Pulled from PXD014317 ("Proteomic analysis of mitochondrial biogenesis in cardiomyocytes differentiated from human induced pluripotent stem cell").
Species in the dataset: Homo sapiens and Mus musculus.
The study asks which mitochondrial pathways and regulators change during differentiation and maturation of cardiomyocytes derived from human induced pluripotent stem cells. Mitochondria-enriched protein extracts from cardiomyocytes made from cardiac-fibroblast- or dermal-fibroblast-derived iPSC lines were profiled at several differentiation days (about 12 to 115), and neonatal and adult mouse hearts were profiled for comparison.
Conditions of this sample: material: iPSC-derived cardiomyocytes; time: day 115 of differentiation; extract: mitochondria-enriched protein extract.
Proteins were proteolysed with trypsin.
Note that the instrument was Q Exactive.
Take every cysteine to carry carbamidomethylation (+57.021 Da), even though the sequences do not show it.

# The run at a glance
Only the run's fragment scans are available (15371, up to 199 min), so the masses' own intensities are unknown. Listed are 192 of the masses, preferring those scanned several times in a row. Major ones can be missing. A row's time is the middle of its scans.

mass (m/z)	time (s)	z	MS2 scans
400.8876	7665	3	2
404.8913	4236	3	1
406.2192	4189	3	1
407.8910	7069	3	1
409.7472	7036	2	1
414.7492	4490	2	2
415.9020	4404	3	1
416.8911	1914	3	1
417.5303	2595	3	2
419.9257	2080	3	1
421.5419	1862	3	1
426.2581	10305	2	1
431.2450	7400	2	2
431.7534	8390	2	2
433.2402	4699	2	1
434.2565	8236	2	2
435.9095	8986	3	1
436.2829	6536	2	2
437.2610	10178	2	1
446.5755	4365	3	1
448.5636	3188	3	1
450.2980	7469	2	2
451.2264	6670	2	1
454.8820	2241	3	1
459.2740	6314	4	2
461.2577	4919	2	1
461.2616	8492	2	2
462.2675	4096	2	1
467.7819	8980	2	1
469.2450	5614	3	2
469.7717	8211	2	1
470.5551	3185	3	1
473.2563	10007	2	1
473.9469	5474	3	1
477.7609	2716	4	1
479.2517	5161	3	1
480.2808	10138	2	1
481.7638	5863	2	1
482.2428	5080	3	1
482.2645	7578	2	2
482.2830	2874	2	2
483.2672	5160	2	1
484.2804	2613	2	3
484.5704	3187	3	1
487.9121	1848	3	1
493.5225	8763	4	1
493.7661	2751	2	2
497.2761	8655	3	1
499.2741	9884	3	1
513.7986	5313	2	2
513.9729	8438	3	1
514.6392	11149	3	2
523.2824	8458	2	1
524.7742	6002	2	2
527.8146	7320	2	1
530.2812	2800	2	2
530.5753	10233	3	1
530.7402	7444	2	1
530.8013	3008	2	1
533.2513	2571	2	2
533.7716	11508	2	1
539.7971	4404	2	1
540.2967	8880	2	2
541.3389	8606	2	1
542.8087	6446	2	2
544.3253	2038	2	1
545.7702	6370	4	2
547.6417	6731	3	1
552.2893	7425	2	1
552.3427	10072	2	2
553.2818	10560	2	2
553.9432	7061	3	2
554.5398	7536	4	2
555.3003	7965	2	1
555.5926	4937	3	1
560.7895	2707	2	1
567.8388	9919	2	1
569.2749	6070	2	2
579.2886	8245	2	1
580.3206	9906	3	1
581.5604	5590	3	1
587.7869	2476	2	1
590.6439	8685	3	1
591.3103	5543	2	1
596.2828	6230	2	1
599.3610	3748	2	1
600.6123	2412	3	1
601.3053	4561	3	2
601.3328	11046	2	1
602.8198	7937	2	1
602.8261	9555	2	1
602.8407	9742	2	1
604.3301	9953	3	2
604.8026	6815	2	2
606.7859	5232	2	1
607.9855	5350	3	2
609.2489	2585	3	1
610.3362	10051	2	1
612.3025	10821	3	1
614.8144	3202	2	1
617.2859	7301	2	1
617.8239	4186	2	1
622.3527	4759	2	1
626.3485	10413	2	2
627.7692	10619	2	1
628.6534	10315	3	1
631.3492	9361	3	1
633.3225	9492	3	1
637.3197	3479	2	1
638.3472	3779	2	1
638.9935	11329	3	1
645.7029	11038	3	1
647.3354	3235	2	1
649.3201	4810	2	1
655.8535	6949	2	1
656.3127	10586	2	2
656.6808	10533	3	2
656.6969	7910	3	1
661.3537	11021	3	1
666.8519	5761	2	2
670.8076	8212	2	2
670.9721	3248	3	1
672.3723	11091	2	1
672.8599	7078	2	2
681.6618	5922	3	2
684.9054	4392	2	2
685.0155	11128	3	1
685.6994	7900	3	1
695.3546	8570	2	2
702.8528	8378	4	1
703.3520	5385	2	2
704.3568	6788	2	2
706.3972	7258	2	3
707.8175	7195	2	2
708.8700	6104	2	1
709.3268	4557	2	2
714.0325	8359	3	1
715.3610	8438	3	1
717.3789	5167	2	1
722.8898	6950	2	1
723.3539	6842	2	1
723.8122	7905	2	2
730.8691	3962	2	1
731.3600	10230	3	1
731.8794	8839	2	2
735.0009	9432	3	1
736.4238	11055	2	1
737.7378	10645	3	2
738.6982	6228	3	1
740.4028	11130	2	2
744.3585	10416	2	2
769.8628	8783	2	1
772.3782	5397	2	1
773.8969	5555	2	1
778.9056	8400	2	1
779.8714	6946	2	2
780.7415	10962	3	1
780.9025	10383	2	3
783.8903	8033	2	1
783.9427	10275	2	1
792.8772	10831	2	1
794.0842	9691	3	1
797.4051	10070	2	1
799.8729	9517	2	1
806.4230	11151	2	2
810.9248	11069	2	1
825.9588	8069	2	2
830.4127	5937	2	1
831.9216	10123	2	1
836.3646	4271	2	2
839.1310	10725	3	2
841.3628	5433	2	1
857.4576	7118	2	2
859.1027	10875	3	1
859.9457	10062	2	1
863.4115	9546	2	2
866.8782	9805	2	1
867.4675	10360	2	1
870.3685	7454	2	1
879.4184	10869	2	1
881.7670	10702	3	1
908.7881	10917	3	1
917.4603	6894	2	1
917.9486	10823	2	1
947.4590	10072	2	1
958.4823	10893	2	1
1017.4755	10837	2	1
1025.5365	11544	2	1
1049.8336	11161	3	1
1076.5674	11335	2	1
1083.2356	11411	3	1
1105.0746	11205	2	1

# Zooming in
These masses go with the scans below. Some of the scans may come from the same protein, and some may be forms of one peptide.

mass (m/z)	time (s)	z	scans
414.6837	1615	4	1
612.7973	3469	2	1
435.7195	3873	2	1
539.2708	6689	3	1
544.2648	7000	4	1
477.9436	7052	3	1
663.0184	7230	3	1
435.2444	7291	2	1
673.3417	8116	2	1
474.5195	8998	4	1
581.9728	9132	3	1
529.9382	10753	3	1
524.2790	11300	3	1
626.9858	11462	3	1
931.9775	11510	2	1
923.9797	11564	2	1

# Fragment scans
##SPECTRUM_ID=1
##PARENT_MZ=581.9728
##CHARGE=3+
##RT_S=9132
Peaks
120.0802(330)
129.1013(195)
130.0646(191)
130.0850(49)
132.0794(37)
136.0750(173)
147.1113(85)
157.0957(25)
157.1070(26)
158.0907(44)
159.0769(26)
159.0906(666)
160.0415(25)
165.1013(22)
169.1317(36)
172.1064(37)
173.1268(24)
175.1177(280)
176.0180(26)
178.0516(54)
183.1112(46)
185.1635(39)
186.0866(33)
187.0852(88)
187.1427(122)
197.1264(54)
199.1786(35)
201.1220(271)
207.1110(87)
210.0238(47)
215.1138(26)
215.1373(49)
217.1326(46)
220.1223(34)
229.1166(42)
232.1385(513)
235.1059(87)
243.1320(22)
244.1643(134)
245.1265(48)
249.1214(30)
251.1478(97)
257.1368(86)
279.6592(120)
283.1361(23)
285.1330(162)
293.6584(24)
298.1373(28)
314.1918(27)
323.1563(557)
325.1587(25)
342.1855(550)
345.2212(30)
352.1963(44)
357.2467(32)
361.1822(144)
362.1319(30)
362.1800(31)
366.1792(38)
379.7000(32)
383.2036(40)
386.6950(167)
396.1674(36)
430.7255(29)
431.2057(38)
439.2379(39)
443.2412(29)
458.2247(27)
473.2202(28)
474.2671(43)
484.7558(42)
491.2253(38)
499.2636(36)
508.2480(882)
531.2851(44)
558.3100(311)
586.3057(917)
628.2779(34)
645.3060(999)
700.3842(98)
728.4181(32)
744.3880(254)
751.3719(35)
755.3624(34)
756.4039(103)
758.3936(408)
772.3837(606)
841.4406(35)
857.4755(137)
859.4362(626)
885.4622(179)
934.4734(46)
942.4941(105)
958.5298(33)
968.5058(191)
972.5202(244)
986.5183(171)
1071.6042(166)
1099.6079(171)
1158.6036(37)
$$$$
Assignments: Imm-F = 120.0802, y1-H2O+ = 157.1070, y1-NH3+ = 158.0907, Imm-W = 159.0906, y1+ = 175.1177, internal GQ = 186.0866, internal LT-CO = 187.1427, internal LT-H2O = 197.1264, y2-NH3+ = 215.1138, internal LT = 215.1373, internal PF-CO = 217.1326, b4++ = 220.1223, y2+ = 232.1385, internal PF = 245.1265, internal LH = 251.1478, internal HF-CO = 257.1368, internal GQP = 283.1361, internal HF = 285.1330, b5++ = 293.6584, a3+ = 314.1918, y5++ = 323.1563, b3-NH3+ = 325.1587, b3+ = 342.1855, internal TLH = 352.1963, y3+ = 361.1822, y6++ = 379.7000, b6++ = 386.6950, internal PFW = 431.2057, b4+ = 439.2379, b7++ = 443.2412, b8-H2O++ = 484.7558, y4-NH3+ = 491.2253, internal TLHF = 499.2636, y4+ = 508.2480, a5+ = 558.3100, b5+ = 586.3057, y5-NH3+ = 628.2779, y5+ = 645.3060, a6+ = 744.3880, b6-NH3+ = 755.3624, y6+ = 758.3936, b6+ = 772.3837, a7+ = 857.4755, y7+ = 859.4362, b7+ = 885.4622, b8-H2O+ = 968.5058, y8+ = 972.5202, b8+ = 986.5183, a9+ = 1071.6042, b9+ = 1099.6079, y9+ = 1158.6036
Ranked matches: {"RGQPFWLTLHFEGR": "very high, 99%"}

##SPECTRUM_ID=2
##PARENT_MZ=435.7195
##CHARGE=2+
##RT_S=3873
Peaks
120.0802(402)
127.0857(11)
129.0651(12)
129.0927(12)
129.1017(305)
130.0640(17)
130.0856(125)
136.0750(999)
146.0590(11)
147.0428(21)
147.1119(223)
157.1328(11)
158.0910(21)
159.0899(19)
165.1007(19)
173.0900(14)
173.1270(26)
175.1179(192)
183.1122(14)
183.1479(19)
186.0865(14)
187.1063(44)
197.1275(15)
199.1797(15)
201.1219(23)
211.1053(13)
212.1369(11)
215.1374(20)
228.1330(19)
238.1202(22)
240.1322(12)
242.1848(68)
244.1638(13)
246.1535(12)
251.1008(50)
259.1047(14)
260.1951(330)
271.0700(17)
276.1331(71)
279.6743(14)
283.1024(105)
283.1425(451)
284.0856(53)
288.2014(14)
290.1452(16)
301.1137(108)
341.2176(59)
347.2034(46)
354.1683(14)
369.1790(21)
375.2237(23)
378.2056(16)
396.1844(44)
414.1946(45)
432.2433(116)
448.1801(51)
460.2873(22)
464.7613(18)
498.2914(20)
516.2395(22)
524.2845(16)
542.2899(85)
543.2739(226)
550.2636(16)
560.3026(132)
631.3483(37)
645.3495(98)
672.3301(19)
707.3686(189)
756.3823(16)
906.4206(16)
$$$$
Assignments: Imm-F = 120.0802, y1-H2O+ = 129.1017, y1-NH3+ = 130.0856, Imm-Y = 136.0750, y1+ = 147.1119, internal QG-CO = 158.0910, internal QG = 186.0865, y2-H2O+ = 242.1848, y2+ = 260.1951, internal FQ = 276.1331, a2+ = 283.1425, internal QGD = 301.1137, y3+ = 375.2237, internal QGDL = 414.1946, y4+ = 432.2433, internal FQGD = 448.1801, y5-H2O+ = 542.2899, y5-NH3+ = 543.2739, y5+ = 560.3026, y6+ = 707.3686
Ranked matches: {"YFQGDLK": "very high, 98%"}

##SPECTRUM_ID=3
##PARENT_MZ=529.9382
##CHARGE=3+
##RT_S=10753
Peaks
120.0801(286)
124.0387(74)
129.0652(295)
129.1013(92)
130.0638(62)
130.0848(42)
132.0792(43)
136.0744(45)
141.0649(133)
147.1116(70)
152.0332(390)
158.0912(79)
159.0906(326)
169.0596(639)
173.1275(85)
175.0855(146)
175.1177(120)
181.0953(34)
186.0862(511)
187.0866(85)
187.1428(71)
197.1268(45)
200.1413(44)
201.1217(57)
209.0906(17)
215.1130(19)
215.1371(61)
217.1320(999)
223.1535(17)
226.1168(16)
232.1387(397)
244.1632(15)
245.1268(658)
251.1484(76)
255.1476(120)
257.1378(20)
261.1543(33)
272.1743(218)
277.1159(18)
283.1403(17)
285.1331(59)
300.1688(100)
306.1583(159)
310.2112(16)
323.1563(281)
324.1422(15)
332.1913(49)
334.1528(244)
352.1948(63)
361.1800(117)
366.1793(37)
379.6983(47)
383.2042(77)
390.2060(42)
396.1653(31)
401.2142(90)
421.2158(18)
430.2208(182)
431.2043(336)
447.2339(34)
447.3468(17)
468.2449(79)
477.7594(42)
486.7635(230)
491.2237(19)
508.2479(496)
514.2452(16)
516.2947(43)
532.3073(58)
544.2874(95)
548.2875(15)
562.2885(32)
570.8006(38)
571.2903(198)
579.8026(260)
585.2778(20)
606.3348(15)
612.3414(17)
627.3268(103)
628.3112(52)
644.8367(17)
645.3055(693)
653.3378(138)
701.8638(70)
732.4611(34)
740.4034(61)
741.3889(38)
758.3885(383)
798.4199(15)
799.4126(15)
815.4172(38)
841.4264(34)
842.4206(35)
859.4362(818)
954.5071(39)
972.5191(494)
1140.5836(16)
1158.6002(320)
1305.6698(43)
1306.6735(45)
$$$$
Compared with scan 1, the neutral mass is about 156.10 Da lighter. Shared peaks include scan 1's y4+, y5+, y5++, y6+, y6++, y7+, y8+ and y9+. Moved by the same mass: scan 1's b3+ to 186.0862 (b2+ here), b4+ to 283.1403 (b3+ here).
Assignments: Imm-F = 120.0801, a2+ = 158.0912, Imm-W = 159.0906, b2-NH3+ = 169.0596, y1+ = 175.1177, y3++ = 181.0953, b2+ = 186.0862, internal LT-CO = 187.1428, internal LT-H2O = 197.1268, y2-NH3+ = 215.1130, internal LT = 215.1371, internal PF-CO = 217.1320, internal LH-CO = 223.1535, internal QP = 226.1168, y2+ = 232.1387, internal PF = 245.1268, internal LH = 251.1484, internal HF-CO = 257.1378, internal WL-CO = 272.1743, internal FE = 277.1159, b3+ = 283.1403, internal HF = 285.1331, internal WL = 300.1688, internal FW-CO = 306.1583, y5++ = 323.1563, internal FW = 334.1528, internal TLH = 352.1948, y3+ = 361.1800, y6++ = 379.6983, internal WLT-H2O = 383.2042, internal WLT = 401.2142, y7-H2O++ = 421.2158, y7++ = 430.2208, internal PFW = 431.2043, internal FWL = 447.2339, y11+++ = 468.2449, y8-H2O++ = 477.7594, y8++ = 486.7635, y4-NH3+ = 491.2237, y4+ = 508.2479, internal PFWL = 544.2874, y9-H2O++ = 570.8006, y9-NH3++ = 571.2903, y9++ = 579.8026, y5+ = 645.3055, y10++ = 653.3378, y11++ = 701.8638, y6+ = 758.3885, y7-H2O+ = 841.4264, y7+ = 859.4362, y8-H2O+ = 954.5071, y8+ = 972.5191, y9-H2O+ = 1140.5836, y9+ = 1158.6002, y10+ = 1305.6698, y10+ isotope = 1306.6735
Ranked matches: {"GQPFWLTLHFEGR": "very high, 99%"}

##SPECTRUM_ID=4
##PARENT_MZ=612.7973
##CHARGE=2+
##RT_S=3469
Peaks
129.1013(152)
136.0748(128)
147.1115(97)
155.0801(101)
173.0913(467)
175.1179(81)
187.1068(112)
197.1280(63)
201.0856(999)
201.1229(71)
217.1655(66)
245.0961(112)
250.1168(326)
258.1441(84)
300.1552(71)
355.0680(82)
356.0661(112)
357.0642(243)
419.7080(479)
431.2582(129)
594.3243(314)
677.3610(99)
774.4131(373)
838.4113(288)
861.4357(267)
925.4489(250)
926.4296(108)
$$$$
Assignments: y1-H2O+ = 129.1013, Imm-Y = 136.0748, y1+ = 147.1115, a2+ = 173.0913, internal VS = 187.1068, b2+ = 201.0856, internal PM[+15.9949] = 245.0961, y2-NH3+ = 258.1441, b3+ = 300.1552, y7++ = 419.7080, y4+ = 431.2582, y5+ = 594.3243, y6-CH4SO+ = 677.3610, y7-CH4SO+ = 774.4131, y7+ = 838.4113, y8+ = 925.4489
Ranked matches: {"AEVSPM[+15.9949]YGVQK": "very high, 99%"}

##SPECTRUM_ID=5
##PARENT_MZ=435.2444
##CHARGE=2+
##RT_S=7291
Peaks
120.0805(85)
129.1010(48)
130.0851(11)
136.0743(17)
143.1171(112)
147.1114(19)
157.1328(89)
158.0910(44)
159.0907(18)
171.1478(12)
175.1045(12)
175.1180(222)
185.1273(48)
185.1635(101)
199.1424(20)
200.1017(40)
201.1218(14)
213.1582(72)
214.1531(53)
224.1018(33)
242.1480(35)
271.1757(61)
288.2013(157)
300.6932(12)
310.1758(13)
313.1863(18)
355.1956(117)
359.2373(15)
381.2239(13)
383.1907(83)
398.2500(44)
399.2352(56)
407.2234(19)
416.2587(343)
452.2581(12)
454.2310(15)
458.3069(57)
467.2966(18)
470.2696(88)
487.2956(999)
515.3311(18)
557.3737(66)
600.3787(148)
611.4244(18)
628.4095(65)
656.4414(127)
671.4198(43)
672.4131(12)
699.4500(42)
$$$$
Assignments: y1-NH3+ = 158.0910, y1+ = 175.1180, internal AQ = 200.1017, internal QI-CO = 214.1531, internal QI = 242.1480, y2-NH3+ = 271.1757, y2+ = 288.2013, internal AQI = 313.1863, a4+ = 355.1956, b4+ = 383.1907, y3-H2O+ = 398.2500, y3-NH3+ = 399.2352, y3+ = 416.2587, b5+ = 454.2310, y4-NH3+ = 470.2696, y4+ = 487.2956
Ranked matches: {"ADPVAQIR": "high, 90%"}

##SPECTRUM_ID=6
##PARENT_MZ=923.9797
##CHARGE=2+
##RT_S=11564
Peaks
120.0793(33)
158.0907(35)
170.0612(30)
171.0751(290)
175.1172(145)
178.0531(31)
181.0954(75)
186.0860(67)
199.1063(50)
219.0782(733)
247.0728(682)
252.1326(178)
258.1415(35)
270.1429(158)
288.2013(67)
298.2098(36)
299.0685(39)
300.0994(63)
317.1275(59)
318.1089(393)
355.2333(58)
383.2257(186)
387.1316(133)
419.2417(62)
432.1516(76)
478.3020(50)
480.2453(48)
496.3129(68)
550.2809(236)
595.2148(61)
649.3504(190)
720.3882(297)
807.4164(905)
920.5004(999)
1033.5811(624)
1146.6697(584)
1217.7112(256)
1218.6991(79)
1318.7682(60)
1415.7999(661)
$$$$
Assignments: y1-NH3+ = 158.0907, y1+ = 175.1172, internal PT-H2O = 181.0954, internal AN = 186.0860, internal PT = 199.1063, a2+ = 219.0782, b2+ = 247.0728, internal PTA-H2O = 252.1326, internal SAV = 258.1415, internal PTA = 270.1429, y2+ = 288.2013, internal ALL = 298.2098, b3-H2O+ = 300.0994, internal MAN = 317.1275, b3+ = 318.1089, internal PTAL = 383.2257, y3+ = 419.2417, b4+ = 432.1516, internal PTALL = 496.3129, y4+ = 550.2809, y5+ = 649.3504, y6+ = 720.3882, y7+ = 807.4164, y8+ = 920.5004, y9+ = 1033.5811, y10+ = 1146.6697, y11+ = 1217.7112, y12+ = 1318.7682, y13+ = 1415.7999
Ranked matches: {"DMANPTALLLSAVMMLR": "very high, 99%"}

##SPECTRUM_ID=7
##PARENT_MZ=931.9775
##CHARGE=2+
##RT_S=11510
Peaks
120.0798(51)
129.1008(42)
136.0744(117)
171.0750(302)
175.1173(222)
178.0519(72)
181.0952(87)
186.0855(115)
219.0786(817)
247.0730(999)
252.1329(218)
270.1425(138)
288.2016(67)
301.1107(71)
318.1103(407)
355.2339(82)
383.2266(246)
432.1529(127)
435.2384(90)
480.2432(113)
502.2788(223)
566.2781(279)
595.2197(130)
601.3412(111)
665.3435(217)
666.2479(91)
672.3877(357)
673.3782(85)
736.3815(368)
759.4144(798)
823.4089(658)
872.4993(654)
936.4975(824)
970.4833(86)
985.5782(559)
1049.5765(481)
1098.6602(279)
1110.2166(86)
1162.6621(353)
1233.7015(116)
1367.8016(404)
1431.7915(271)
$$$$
Relative to scan 6, the neutral mass is about 16.00 Da heavier. Recurring here: that scan's b2+, b3+, b4+, y1+ and y2+. Moved by the same mass: that scan's y3+ to 435.2384, y4+ to 566.2781, y5+ to 665.3435, y6+ to 736.3815, y7+ to 823.4089.
Assignments: y1+ = 175.1173, internal AN = 186.0855, a2+ = 219.0786, b2+ = 247.0730, internal PTA-H2O = 252.1329, internal PTA = 270.1425, y2+ = 288.2016, b3+ = 318.1103, internal PTAL = 383.2266, b4+ = 432.1529, y3+ = 435.2384, y4-CH4SO+ = 502.2788, y4+ = 566.2781, y5+ = 665.3435, y6-CH4SO+ = 672.3877, y6+ = 736.3815, y7-CH4SO+ = 759.4144, y7+ = 823.4089, y8-CH4SO+ = 872.4993, y8+ = 936.4975, y9-CH4SO+ = 985.5782, y9+ = 1049.5765, y10-CH4SO+ = 1098.6602, y10+ = 1162.6621, y11+ = 1233.7015, y13-CH4SO+ = 1367.8016, y13+ = 1431.7915
Ranked matches: {"DMANPTALLLSAVMM[+15.9949]LR": "high, 85%", "DMANPTALLLSAVM[+15.9949]MLR": "very low, 15%"}
Too few site-determining ions to place the modification firmly.

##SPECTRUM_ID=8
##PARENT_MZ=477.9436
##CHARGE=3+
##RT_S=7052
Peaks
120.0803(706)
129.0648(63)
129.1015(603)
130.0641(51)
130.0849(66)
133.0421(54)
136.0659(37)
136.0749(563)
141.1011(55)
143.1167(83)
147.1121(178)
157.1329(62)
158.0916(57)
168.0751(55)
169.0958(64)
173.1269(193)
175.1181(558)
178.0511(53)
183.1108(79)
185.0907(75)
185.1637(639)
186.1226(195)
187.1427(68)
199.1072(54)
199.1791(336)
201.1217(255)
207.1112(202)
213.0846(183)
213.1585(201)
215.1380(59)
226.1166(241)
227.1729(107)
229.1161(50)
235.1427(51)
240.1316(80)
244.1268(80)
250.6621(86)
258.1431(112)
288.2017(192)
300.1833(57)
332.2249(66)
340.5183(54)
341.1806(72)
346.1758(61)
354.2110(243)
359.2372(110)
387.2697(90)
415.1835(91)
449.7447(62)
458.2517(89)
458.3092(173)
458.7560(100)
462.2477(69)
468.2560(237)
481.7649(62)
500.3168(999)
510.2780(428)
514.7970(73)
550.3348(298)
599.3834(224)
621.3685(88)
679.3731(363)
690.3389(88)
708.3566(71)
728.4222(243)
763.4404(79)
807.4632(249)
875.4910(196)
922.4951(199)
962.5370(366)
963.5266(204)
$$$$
Assignments: Imm-F = 120.0803, y1-H2O+ = 129.1015, y1-NH3+ = 130.0849, y1+ = 147.1121, a2+ = 185.1637, b2+ = 213.1585, internal PAG = 226.1166, internal LSG-H2O = 240.1316, y5++ = 250.6621, internal LSG = 258.1431, y3+ = 332.2249, internal PAGK = 354.2110, y9++ = 481.7649, y5+ = 500.3168, y6+ = 599.3834, y7+ = 728.4222, y8+ = 875.4910, y9+ = 962.5370
Ranked matches: {"VLSGISFEVPAGKK": "very high, 99%"}
Probable co-eluting peptide: FKVEEGVVPDKEYVLR, 4+, precursor 477.51. Ions: y1+ = 175.1181, y2+ = 288.2017, y3+ = 387.2697, y4+ = 550.3348, y5+ = 679.3731, b6+ = 690.3389, y6+ = 807.4632, y7+ = 922.4951

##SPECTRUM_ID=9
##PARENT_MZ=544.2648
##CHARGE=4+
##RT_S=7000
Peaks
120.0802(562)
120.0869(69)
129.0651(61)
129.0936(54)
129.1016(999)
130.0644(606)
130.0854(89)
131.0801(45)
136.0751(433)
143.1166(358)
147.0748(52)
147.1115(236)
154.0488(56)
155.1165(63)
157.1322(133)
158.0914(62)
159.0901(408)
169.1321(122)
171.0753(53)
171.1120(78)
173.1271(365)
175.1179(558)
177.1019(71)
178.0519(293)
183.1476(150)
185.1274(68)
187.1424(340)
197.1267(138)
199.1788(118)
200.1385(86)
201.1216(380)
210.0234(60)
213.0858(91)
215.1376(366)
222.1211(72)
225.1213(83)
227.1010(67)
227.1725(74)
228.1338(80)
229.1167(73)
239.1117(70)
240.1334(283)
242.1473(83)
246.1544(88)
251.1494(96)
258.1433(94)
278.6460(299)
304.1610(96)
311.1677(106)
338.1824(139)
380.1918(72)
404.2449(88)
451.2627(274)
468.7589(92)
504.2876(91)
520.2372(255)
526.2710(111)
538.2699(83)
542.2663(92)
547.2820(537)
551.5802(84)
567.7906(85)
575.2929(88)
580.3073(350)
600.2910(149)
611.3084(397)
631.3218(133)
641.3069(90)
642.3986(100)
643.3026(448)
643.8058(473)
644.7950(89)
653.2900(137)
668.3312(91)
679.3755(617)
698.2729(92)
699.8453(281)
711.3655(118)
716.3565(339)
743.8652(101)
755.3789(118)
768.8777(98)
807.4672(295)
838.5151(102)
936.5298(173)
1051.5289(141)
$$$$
Assignments: Imm-Y = 136.0751, y1-NH3+ = 158.0914, Imm-W = 159.0901, y1+ = 175.1179, b2-H2O+ = 240.1334, b2+ = 258.1433, b3-H2O+ = 311.1677, y2+ = 338.1824, y3+ = 451.2627, y7++ = 468.7589, y8++ = 526.2710, y4+ = 580.3073, y10-CH4SO++ = 611.3084, y10++ = 643.3026, y10++ isotope = 643.8058, y5+ = 679.3755, y11++ = 699.8453, y6+ = 807.4672, y8+ = 1051.5289
Ranked matches: {"EKASWSSLSM[+15.9949]DEKVELYR": "very high, 99%"}

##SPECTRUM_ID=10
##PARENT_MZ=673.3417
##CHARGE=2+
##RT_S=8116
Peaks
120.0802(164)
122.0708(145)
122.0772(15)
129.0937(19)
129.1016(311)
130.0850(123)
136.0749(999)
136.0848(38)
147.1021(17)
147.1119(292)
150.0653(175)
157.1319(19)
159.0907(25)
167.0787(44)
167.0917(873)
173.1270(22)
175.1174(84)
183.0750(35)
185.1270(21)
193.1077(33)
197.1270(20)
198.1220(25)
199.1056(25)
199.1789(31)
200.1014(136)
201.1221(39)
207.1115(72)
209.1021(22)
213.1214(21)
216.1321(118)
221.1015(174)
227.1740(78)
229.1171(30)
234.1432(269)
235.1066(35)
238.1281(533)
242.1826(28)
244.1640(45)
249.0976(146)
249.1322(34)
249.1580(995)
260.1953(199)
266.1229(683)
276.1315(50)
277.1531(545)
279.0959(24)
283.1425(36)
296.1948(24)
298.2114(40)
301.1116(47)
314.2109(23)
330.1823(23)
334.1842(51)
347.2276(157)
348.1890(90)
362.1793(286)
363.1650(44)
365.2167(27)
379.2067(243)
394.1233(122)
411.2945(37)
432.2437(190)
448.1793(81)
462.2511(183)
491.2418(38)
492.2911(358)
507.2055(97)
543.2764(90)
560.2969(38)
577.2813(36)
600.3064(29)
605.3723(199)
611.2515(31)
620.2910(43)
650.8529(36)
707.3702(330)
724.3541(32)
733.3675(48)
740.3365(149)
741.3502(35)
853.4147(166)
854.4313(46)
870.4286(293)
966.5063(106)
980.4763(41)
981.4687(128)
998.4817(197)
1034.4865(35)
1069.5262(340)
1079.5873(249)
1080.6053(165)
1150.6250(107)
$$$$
Against scan 2, this peptide measures about 475.24 Da heavier. Shared peaks include that scan's y1+, y2+, y4+, y5+ and y6+.
Assignments: Imm-F = 120.0802, y1-H2O+ = 129.1016, y1-NH3+ = 130.0850, Imm-Y = 136.0749, y1+ = 147.1119, internal AQ = 200.1014, internal DL-CO = 201.1221, internal YA-CO = 207.1115, internal DL = 229.1171, internal YA = 235.1066, y2-H2O+ = 242.1826, a2+ = 249.1580, y2+ = 260.1953, internal FQ = 276.1315, b2+ = 277.1531, internal QGD = 301.1116, b3-H2O+ = 330.1823, b3+ = 348.1890, internal YAQ = 363.1650, y4+ = 432.2437, internal FQGD = 448.1793, y5-NH3+ = 543.2764, y5+ = 560.2969, y6+ = 707.3702, y7-NH3+ = 853.4147, y7+ = 870.4286, y8-H2O+ = 980.4763, y8-NH3+ = 981.4687, y8+ = 998.4817, y9+ = 1069.5262
Ranked matches: {"LYAQYFQGDLK": "very high, 99%"}

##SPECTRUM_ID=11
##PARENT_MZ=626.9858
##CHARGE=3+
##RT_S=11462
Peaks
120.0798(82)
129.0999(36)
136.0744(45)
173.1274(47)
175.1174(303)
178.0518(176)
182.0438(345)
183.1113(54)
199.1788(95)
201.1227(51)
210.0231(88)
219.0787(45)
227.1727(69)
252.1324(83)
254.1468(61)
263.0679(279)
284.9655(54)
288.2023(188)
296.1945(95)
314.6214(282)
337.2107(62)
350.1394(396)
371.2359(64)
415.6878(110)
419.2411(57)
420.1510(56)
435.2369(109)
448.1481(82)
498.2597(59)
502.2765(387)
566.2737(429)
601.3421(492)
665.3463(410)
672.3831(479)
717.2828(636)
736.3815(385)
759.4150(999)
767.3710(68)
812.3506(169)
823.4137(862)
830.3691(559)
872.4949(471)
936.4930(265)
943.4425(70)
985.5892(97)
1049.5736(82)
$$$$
Relative to scan 7, this peptide measures about 16.00 Da heavier. Recurring here: that scan's y2+, y3+, y4+, y5+, y6+, y7+, y8+ and y9+. Moved by the same mass: scan 7's b2+ to 263.0679, b4+ to 448.1481.
Assignments: internal LS-CO = 173.1274, y1+ = 175.1174, internal LS-H2O = 183.1113, internal LL-CO = 199.1788, internal LS = 201.1227, internal M[+15.9949]A = 219.0787, internal LL = 227.1727, b2+ = 263.0679, y2+ = 288.2023, y3-CH4SO+ = 371.2359, a4+ = 420.1510, y3+ = 435.2369, b4+ = 448.1481, y4-CH4SO+ = 502.2765, y4+ = 566.2737, y5-CH4SO+ = 601.3421, y5+ = 665.3463, y6-CH4SO+ = 672.3831, b7+ = 717.2828, y6+ = 736.3815, y7-CH4SO+ = 759.4150, b8-H2O+ = 812.3506, y7+ = 823.4137, b8+ = 830.3691, y8-CH4SO+ = 872.4949, y8+ = 936.4930, b9+ = 943.4425, y9+ = 1049.5736
Ranked matches: {"DM[+15.9949]ANPTALLLSAVMM[+15.9949]LR": "low, 55%", "DM[+15.9949]ANPTALLLSAVM[+15.9949]MLR": "low, 45%"}
Too few site-determining ions to place the modification firmly.

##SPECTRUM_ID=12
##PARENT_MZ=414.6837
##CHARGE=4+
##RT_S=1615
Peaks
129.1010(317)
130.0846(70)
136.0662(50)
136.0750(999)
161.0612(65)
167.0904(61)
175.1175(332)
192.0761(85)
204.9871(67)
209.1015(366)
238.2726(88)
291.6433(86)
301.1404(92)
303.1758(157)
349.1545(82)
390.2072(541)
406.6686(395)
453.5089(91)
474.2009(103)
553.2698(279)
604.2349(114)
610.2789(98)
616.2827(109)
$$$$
Assignments: Imm-Y = 136.0750, y1+ = 175.1175, b2+ = 209.1015, y2+ = 303.1758, b6++ = 349.1545, y3+ = 390.2072, b7++ = 406.6686, y4+ = 553.2698
Ranked matches: {"AHYTHSDYQYSQR": "very high, 99%"}

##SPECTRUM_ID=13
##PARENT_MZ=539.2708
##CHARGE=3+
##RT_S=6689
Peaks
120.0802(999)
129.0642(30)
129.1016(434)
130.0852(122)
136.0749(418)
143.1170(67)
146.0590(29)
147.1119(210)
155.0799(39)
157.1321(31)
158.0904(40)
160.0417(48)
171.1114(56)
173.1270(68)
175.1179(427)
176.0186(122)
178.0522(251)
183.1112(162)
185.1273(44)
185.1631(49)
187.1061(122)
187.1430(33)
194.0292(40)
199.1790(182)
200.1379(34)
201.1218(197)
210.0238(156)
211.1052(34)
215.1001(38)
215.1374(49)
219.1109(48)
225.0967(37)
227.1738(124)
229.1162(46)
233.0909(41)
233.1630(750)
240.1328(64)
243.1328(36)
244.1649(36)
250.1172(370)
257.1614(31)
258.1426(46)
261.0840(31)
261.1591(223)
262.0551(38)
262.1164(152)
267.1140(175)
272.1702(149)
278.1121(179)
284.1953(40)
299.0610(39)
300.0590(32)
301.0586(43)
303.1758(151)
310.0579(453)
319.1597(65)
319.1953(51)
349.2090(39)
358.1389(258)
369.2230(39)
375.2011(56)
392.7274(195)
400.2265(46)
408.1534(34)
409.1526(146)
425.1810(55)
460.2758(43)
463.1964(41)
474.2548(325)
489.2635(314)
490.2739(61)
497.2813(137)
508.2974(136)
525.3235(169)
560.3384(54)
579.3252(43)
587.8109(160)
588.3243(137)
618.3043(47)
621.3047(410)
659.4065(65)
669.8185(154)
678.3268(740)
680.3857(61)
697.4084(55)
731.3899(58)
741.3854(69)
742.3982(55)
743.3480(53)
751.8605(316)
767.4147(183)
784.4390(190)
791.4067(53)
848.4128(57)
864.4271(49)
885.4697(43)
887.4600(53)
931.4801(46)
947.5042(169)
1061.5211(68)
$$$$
Assignments: Imm-F = 120.0802, Imm-Y = 136.0749, y1-NH3+ = 158.0904, y1+ = 175.1179, a2+ = 233.1630, internal NY-CO = 250.1172, b2+ = 261.1591, internal FN = 262.1164, y2+ = 272.1702, internal NY = 278.1121, y6++ = 349.2090, b3+ = 375.2011, y7++ = 392.7274, internal NYM = 409.1526, internal FNY = 425.1810, y8++ = 474.2548, y4-NH3+ = 508.2974, y4+ = 525.3235, y10++ = 621.3047, y11-NH3++ = 669.8185, y11++ = 678.3268, y6-NH3+ = 680.3857, y6+ = 697.4084, y12-NH3++ = 743.3480, y12++ = 751.8605, y7-NH3+ = 767.4147, y7+ = 784.4390, y8+ = 947.5042, y9-NH3+ = 1061.5211
Ranked matches: {"LFNYMYSTAPRPR": "very high, 99%"}

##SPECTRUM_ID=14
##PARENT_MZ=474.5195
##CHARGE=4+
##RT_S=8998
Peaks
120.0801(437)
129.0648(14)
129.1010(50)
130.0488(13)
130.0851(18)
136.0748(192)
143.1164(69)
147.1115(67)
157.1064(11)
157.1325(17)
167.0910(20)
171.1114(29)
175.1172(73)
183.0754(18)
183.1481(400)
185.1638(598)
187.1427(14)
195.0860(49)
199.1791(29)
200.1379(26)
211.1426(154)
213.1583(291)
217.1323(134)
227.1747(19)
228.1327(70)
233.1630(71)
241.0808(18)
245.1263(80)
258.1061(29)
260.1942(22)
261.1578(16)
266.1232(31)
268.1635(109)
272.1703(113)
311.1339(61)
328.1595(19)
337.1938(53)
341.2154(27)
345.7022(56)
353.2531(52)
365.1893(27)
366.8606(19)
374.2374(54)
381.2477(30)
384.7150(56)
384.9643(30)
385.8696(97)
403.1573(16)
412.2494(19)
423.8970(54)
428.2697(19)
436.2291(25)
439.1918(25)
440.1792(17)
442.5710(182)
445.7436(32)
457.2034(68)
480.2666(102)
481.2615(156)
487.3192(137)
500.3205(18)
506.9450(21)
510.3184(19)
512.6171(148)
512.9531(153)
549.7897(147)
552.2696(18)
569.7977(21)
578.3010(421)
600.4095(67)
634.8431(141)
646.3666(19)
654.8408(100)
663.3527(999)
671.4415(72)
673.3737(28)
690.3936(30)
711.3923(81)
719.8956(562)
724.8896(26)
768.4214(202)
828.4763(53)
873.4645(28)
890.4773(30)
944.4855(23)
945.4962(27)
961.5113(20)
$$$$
Assignments: Imm-F = 120.0801, Imm-Y = 136.0748, internal LG-CO = 143.1164, y1-H2O+ = 157.1064, internal GH-CO = 167.0910, internal LG = 171.1114, y1+ = 175.1172, internal PL-CO = 183.1481, a2+ = 185.1638, internal GH = 195.0860, internal PL = 211.1426, b2+ = 213.1583, internal FP-CO = 217.1323, internal GLG = 228.1327, internal LF-CO = 233.1630, internal FP = 245.1263, internal LF = 261.1578, internal GHA = 266.1232, internal PLG = 268.1635, y2+ = 272.1703, y5-NH3++ = 337.1938, internal LGLG = 341.2154, y5++ = 345.7022, internal GLGH = 365.1893, y9+++ = 366.8606, internal PLGL = 381.2477, y14++++ = 384.7150, y14++++ isotope = 384.9643, y10+++ = 385.8696, y3+ = 428.2697, y12+++ = 442.5710, y7++ = 445.7436, y13+++ = 480.2666, y8++ = 481.2615, y14+++ = 512.6171, y14+++ isotope = 512.9531, y9++ = 549.7897, y10++ = 578.3010, y11++ = 634.8431, y12-NH3++ = 654.8408, y12++ = 663.3527, y5-NH3+ = 673.3737, y5+ = 690.3936, y13++ = 719.8956, y14++ = 768.4214, y7+ = 890.4773, y8-NH3+ = 944.4855, y8-NH3+ isotope = 945.4962, y8+ = 961.5113
Ranked matches: {"VLFPLGLGHAAEYVRPR": "very high, 99%"}

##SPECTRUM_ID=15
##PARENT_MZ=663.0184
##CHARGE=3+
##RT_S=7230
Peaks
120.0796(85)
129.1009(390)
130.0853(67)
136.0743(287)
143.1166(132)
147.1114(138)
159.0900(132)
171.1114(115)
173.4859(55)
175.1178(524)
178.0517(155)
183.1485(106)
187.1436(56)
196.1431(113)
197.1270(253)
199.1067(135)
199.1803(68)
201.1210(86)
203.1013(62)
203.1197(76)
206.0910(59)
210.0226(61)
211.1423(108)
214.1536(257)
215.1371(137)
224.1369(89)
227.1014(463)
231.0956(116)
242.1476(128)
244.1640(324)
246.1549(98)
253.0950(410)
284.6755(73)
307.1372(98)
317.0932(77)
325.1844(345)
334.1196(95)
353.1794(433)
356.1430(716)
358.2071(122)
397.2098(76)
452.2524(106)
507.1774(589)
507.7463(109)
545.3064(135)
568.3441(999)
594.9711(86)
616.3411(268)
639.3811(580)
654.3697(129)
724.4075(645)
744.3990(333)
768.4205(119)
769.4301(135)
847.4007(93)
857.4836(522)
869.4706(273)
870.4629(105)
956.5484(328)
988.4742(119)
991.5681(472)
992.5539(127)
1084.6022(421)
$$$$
Assignments: y1-H2O+ = 129.1009, y1-NH3+ = 130.0853, a2+ = 143.1166, y1+ = 147.1114, b2+ = 171.1114, y2+ = 244.1640, y5++ = 284.6755, internal PLN = 325.1844, internal PEE = 356.1430, y3+ = 358.2071, b4+ = 397.2098, y5+ = 568.3441, y6+ = 639.3811, y7+ = 768.4205, y7+ isotope = 769.4301, y8+ = 869.4706
Ranked matches: {"VAPEEHPMLLTEAPLNPK isolated at M+1": "high, 90%"}

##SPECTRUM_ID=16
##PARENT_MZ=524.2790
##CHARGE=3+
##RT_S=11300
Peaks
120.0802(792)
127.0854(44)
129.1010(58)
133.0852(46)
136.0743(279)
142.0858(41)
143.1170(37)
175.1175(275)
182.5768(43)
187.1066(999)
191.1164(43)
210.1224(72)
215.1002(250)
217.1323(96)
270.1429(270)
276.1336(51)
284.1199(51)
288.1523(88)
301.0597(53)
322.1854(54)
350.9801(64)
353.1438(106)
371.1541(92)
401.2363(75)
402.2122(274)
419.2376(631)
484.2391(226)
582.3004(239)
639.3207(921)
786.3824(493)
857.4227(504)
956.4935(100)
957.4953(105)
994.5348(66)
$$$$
Assignments: Imm-F = 120.0802, Imm-Y = 136.0743, y1+ = 175.1175, a2+ = 187.1066, y3++ = 210.1224, b2+ = 215.1002, internal SSI-H2O = 270.1429, internal AFG = 276.1336, b3-H2O+ = 284.1199, internal SSI = 288.1523, y2+ = 322.1854, b4-H2O+ = 371.1541, internal SSII = 401.2363, y3-NH3+ = 402.2122, y3+ = 419.2376, b5-H2O+ = 484.2391, y4+ = 582.3004, y5+ = 639.3207, y6+ = 786.3824, y7+ = 857.4227, y8+ = 956.4935, y8+ isotope = 957.4953
Ranked matches: {"DVSSIIVAFGYPFR": "very high, 99%"}

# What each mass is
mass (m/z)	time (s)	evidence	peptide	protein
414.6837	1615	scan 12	AHYTHSDYQYSQR	PKP2
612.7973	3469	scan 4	AEVSPM[+15.9949]YGVQK	GHITM
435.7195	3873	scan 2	YFQGDLK	PDK1 (or a close relative)
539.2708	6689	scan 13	LFNYMYSTAPRPR	PDK1
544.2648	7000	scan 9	EKASWSSLSM[+15.9949]DEKVELYR	COX4I1
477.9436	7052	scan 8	VLSGISFEVPAGKK	ABCB7
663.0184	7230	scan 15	VAPEEHPMLLTEAPLNPK isolated at M+1	-
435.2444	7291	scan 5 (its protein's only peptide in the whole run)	ADPVAQIR	Akap8l (rests on one peptide)
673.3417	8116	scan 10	LYAQYFQGDLK	PDK1
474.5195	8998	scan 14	VLFPLGLGHAAEYVRPR	COQ6
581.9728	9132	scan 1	RGQPFWLTLHFEGR	TGM2
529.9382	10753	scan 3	GQPFWLTLHFEGR	TGM2
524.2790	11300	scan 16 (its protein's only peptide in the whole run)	DVSSIIVAFGYPFR	SYPL2 (rests on one peptide)
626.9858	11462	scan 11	DM[+15.9949]ANPTALLLSAVMM[+15.9949]LR (site uncertain)	IDH3A
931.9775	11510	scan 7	DMANPTALLLSAVMM[+15.9949]LR (site uncertain)	IDH3A
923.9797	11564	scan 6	DMANPTALLLSAVMMLR	IDH3A

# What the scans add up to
- Scans 1 and 3: 2 peptides of Protein-glutamine gamma-glutamyltransferase 2 (TGM2, P21980). These scans cover residues 35-48 of its 687 residues.
- Scans 2, 10 and 13: 3 peptides of [Pyruvate dehydrogenase (acetyl-transferring)] kinase isozyme 1, mitochondrial (PDK1, Q15118). These scans cover residues 331-343 and 364-374 of its 436 residues. 1 of the peptides could also come from a close relative.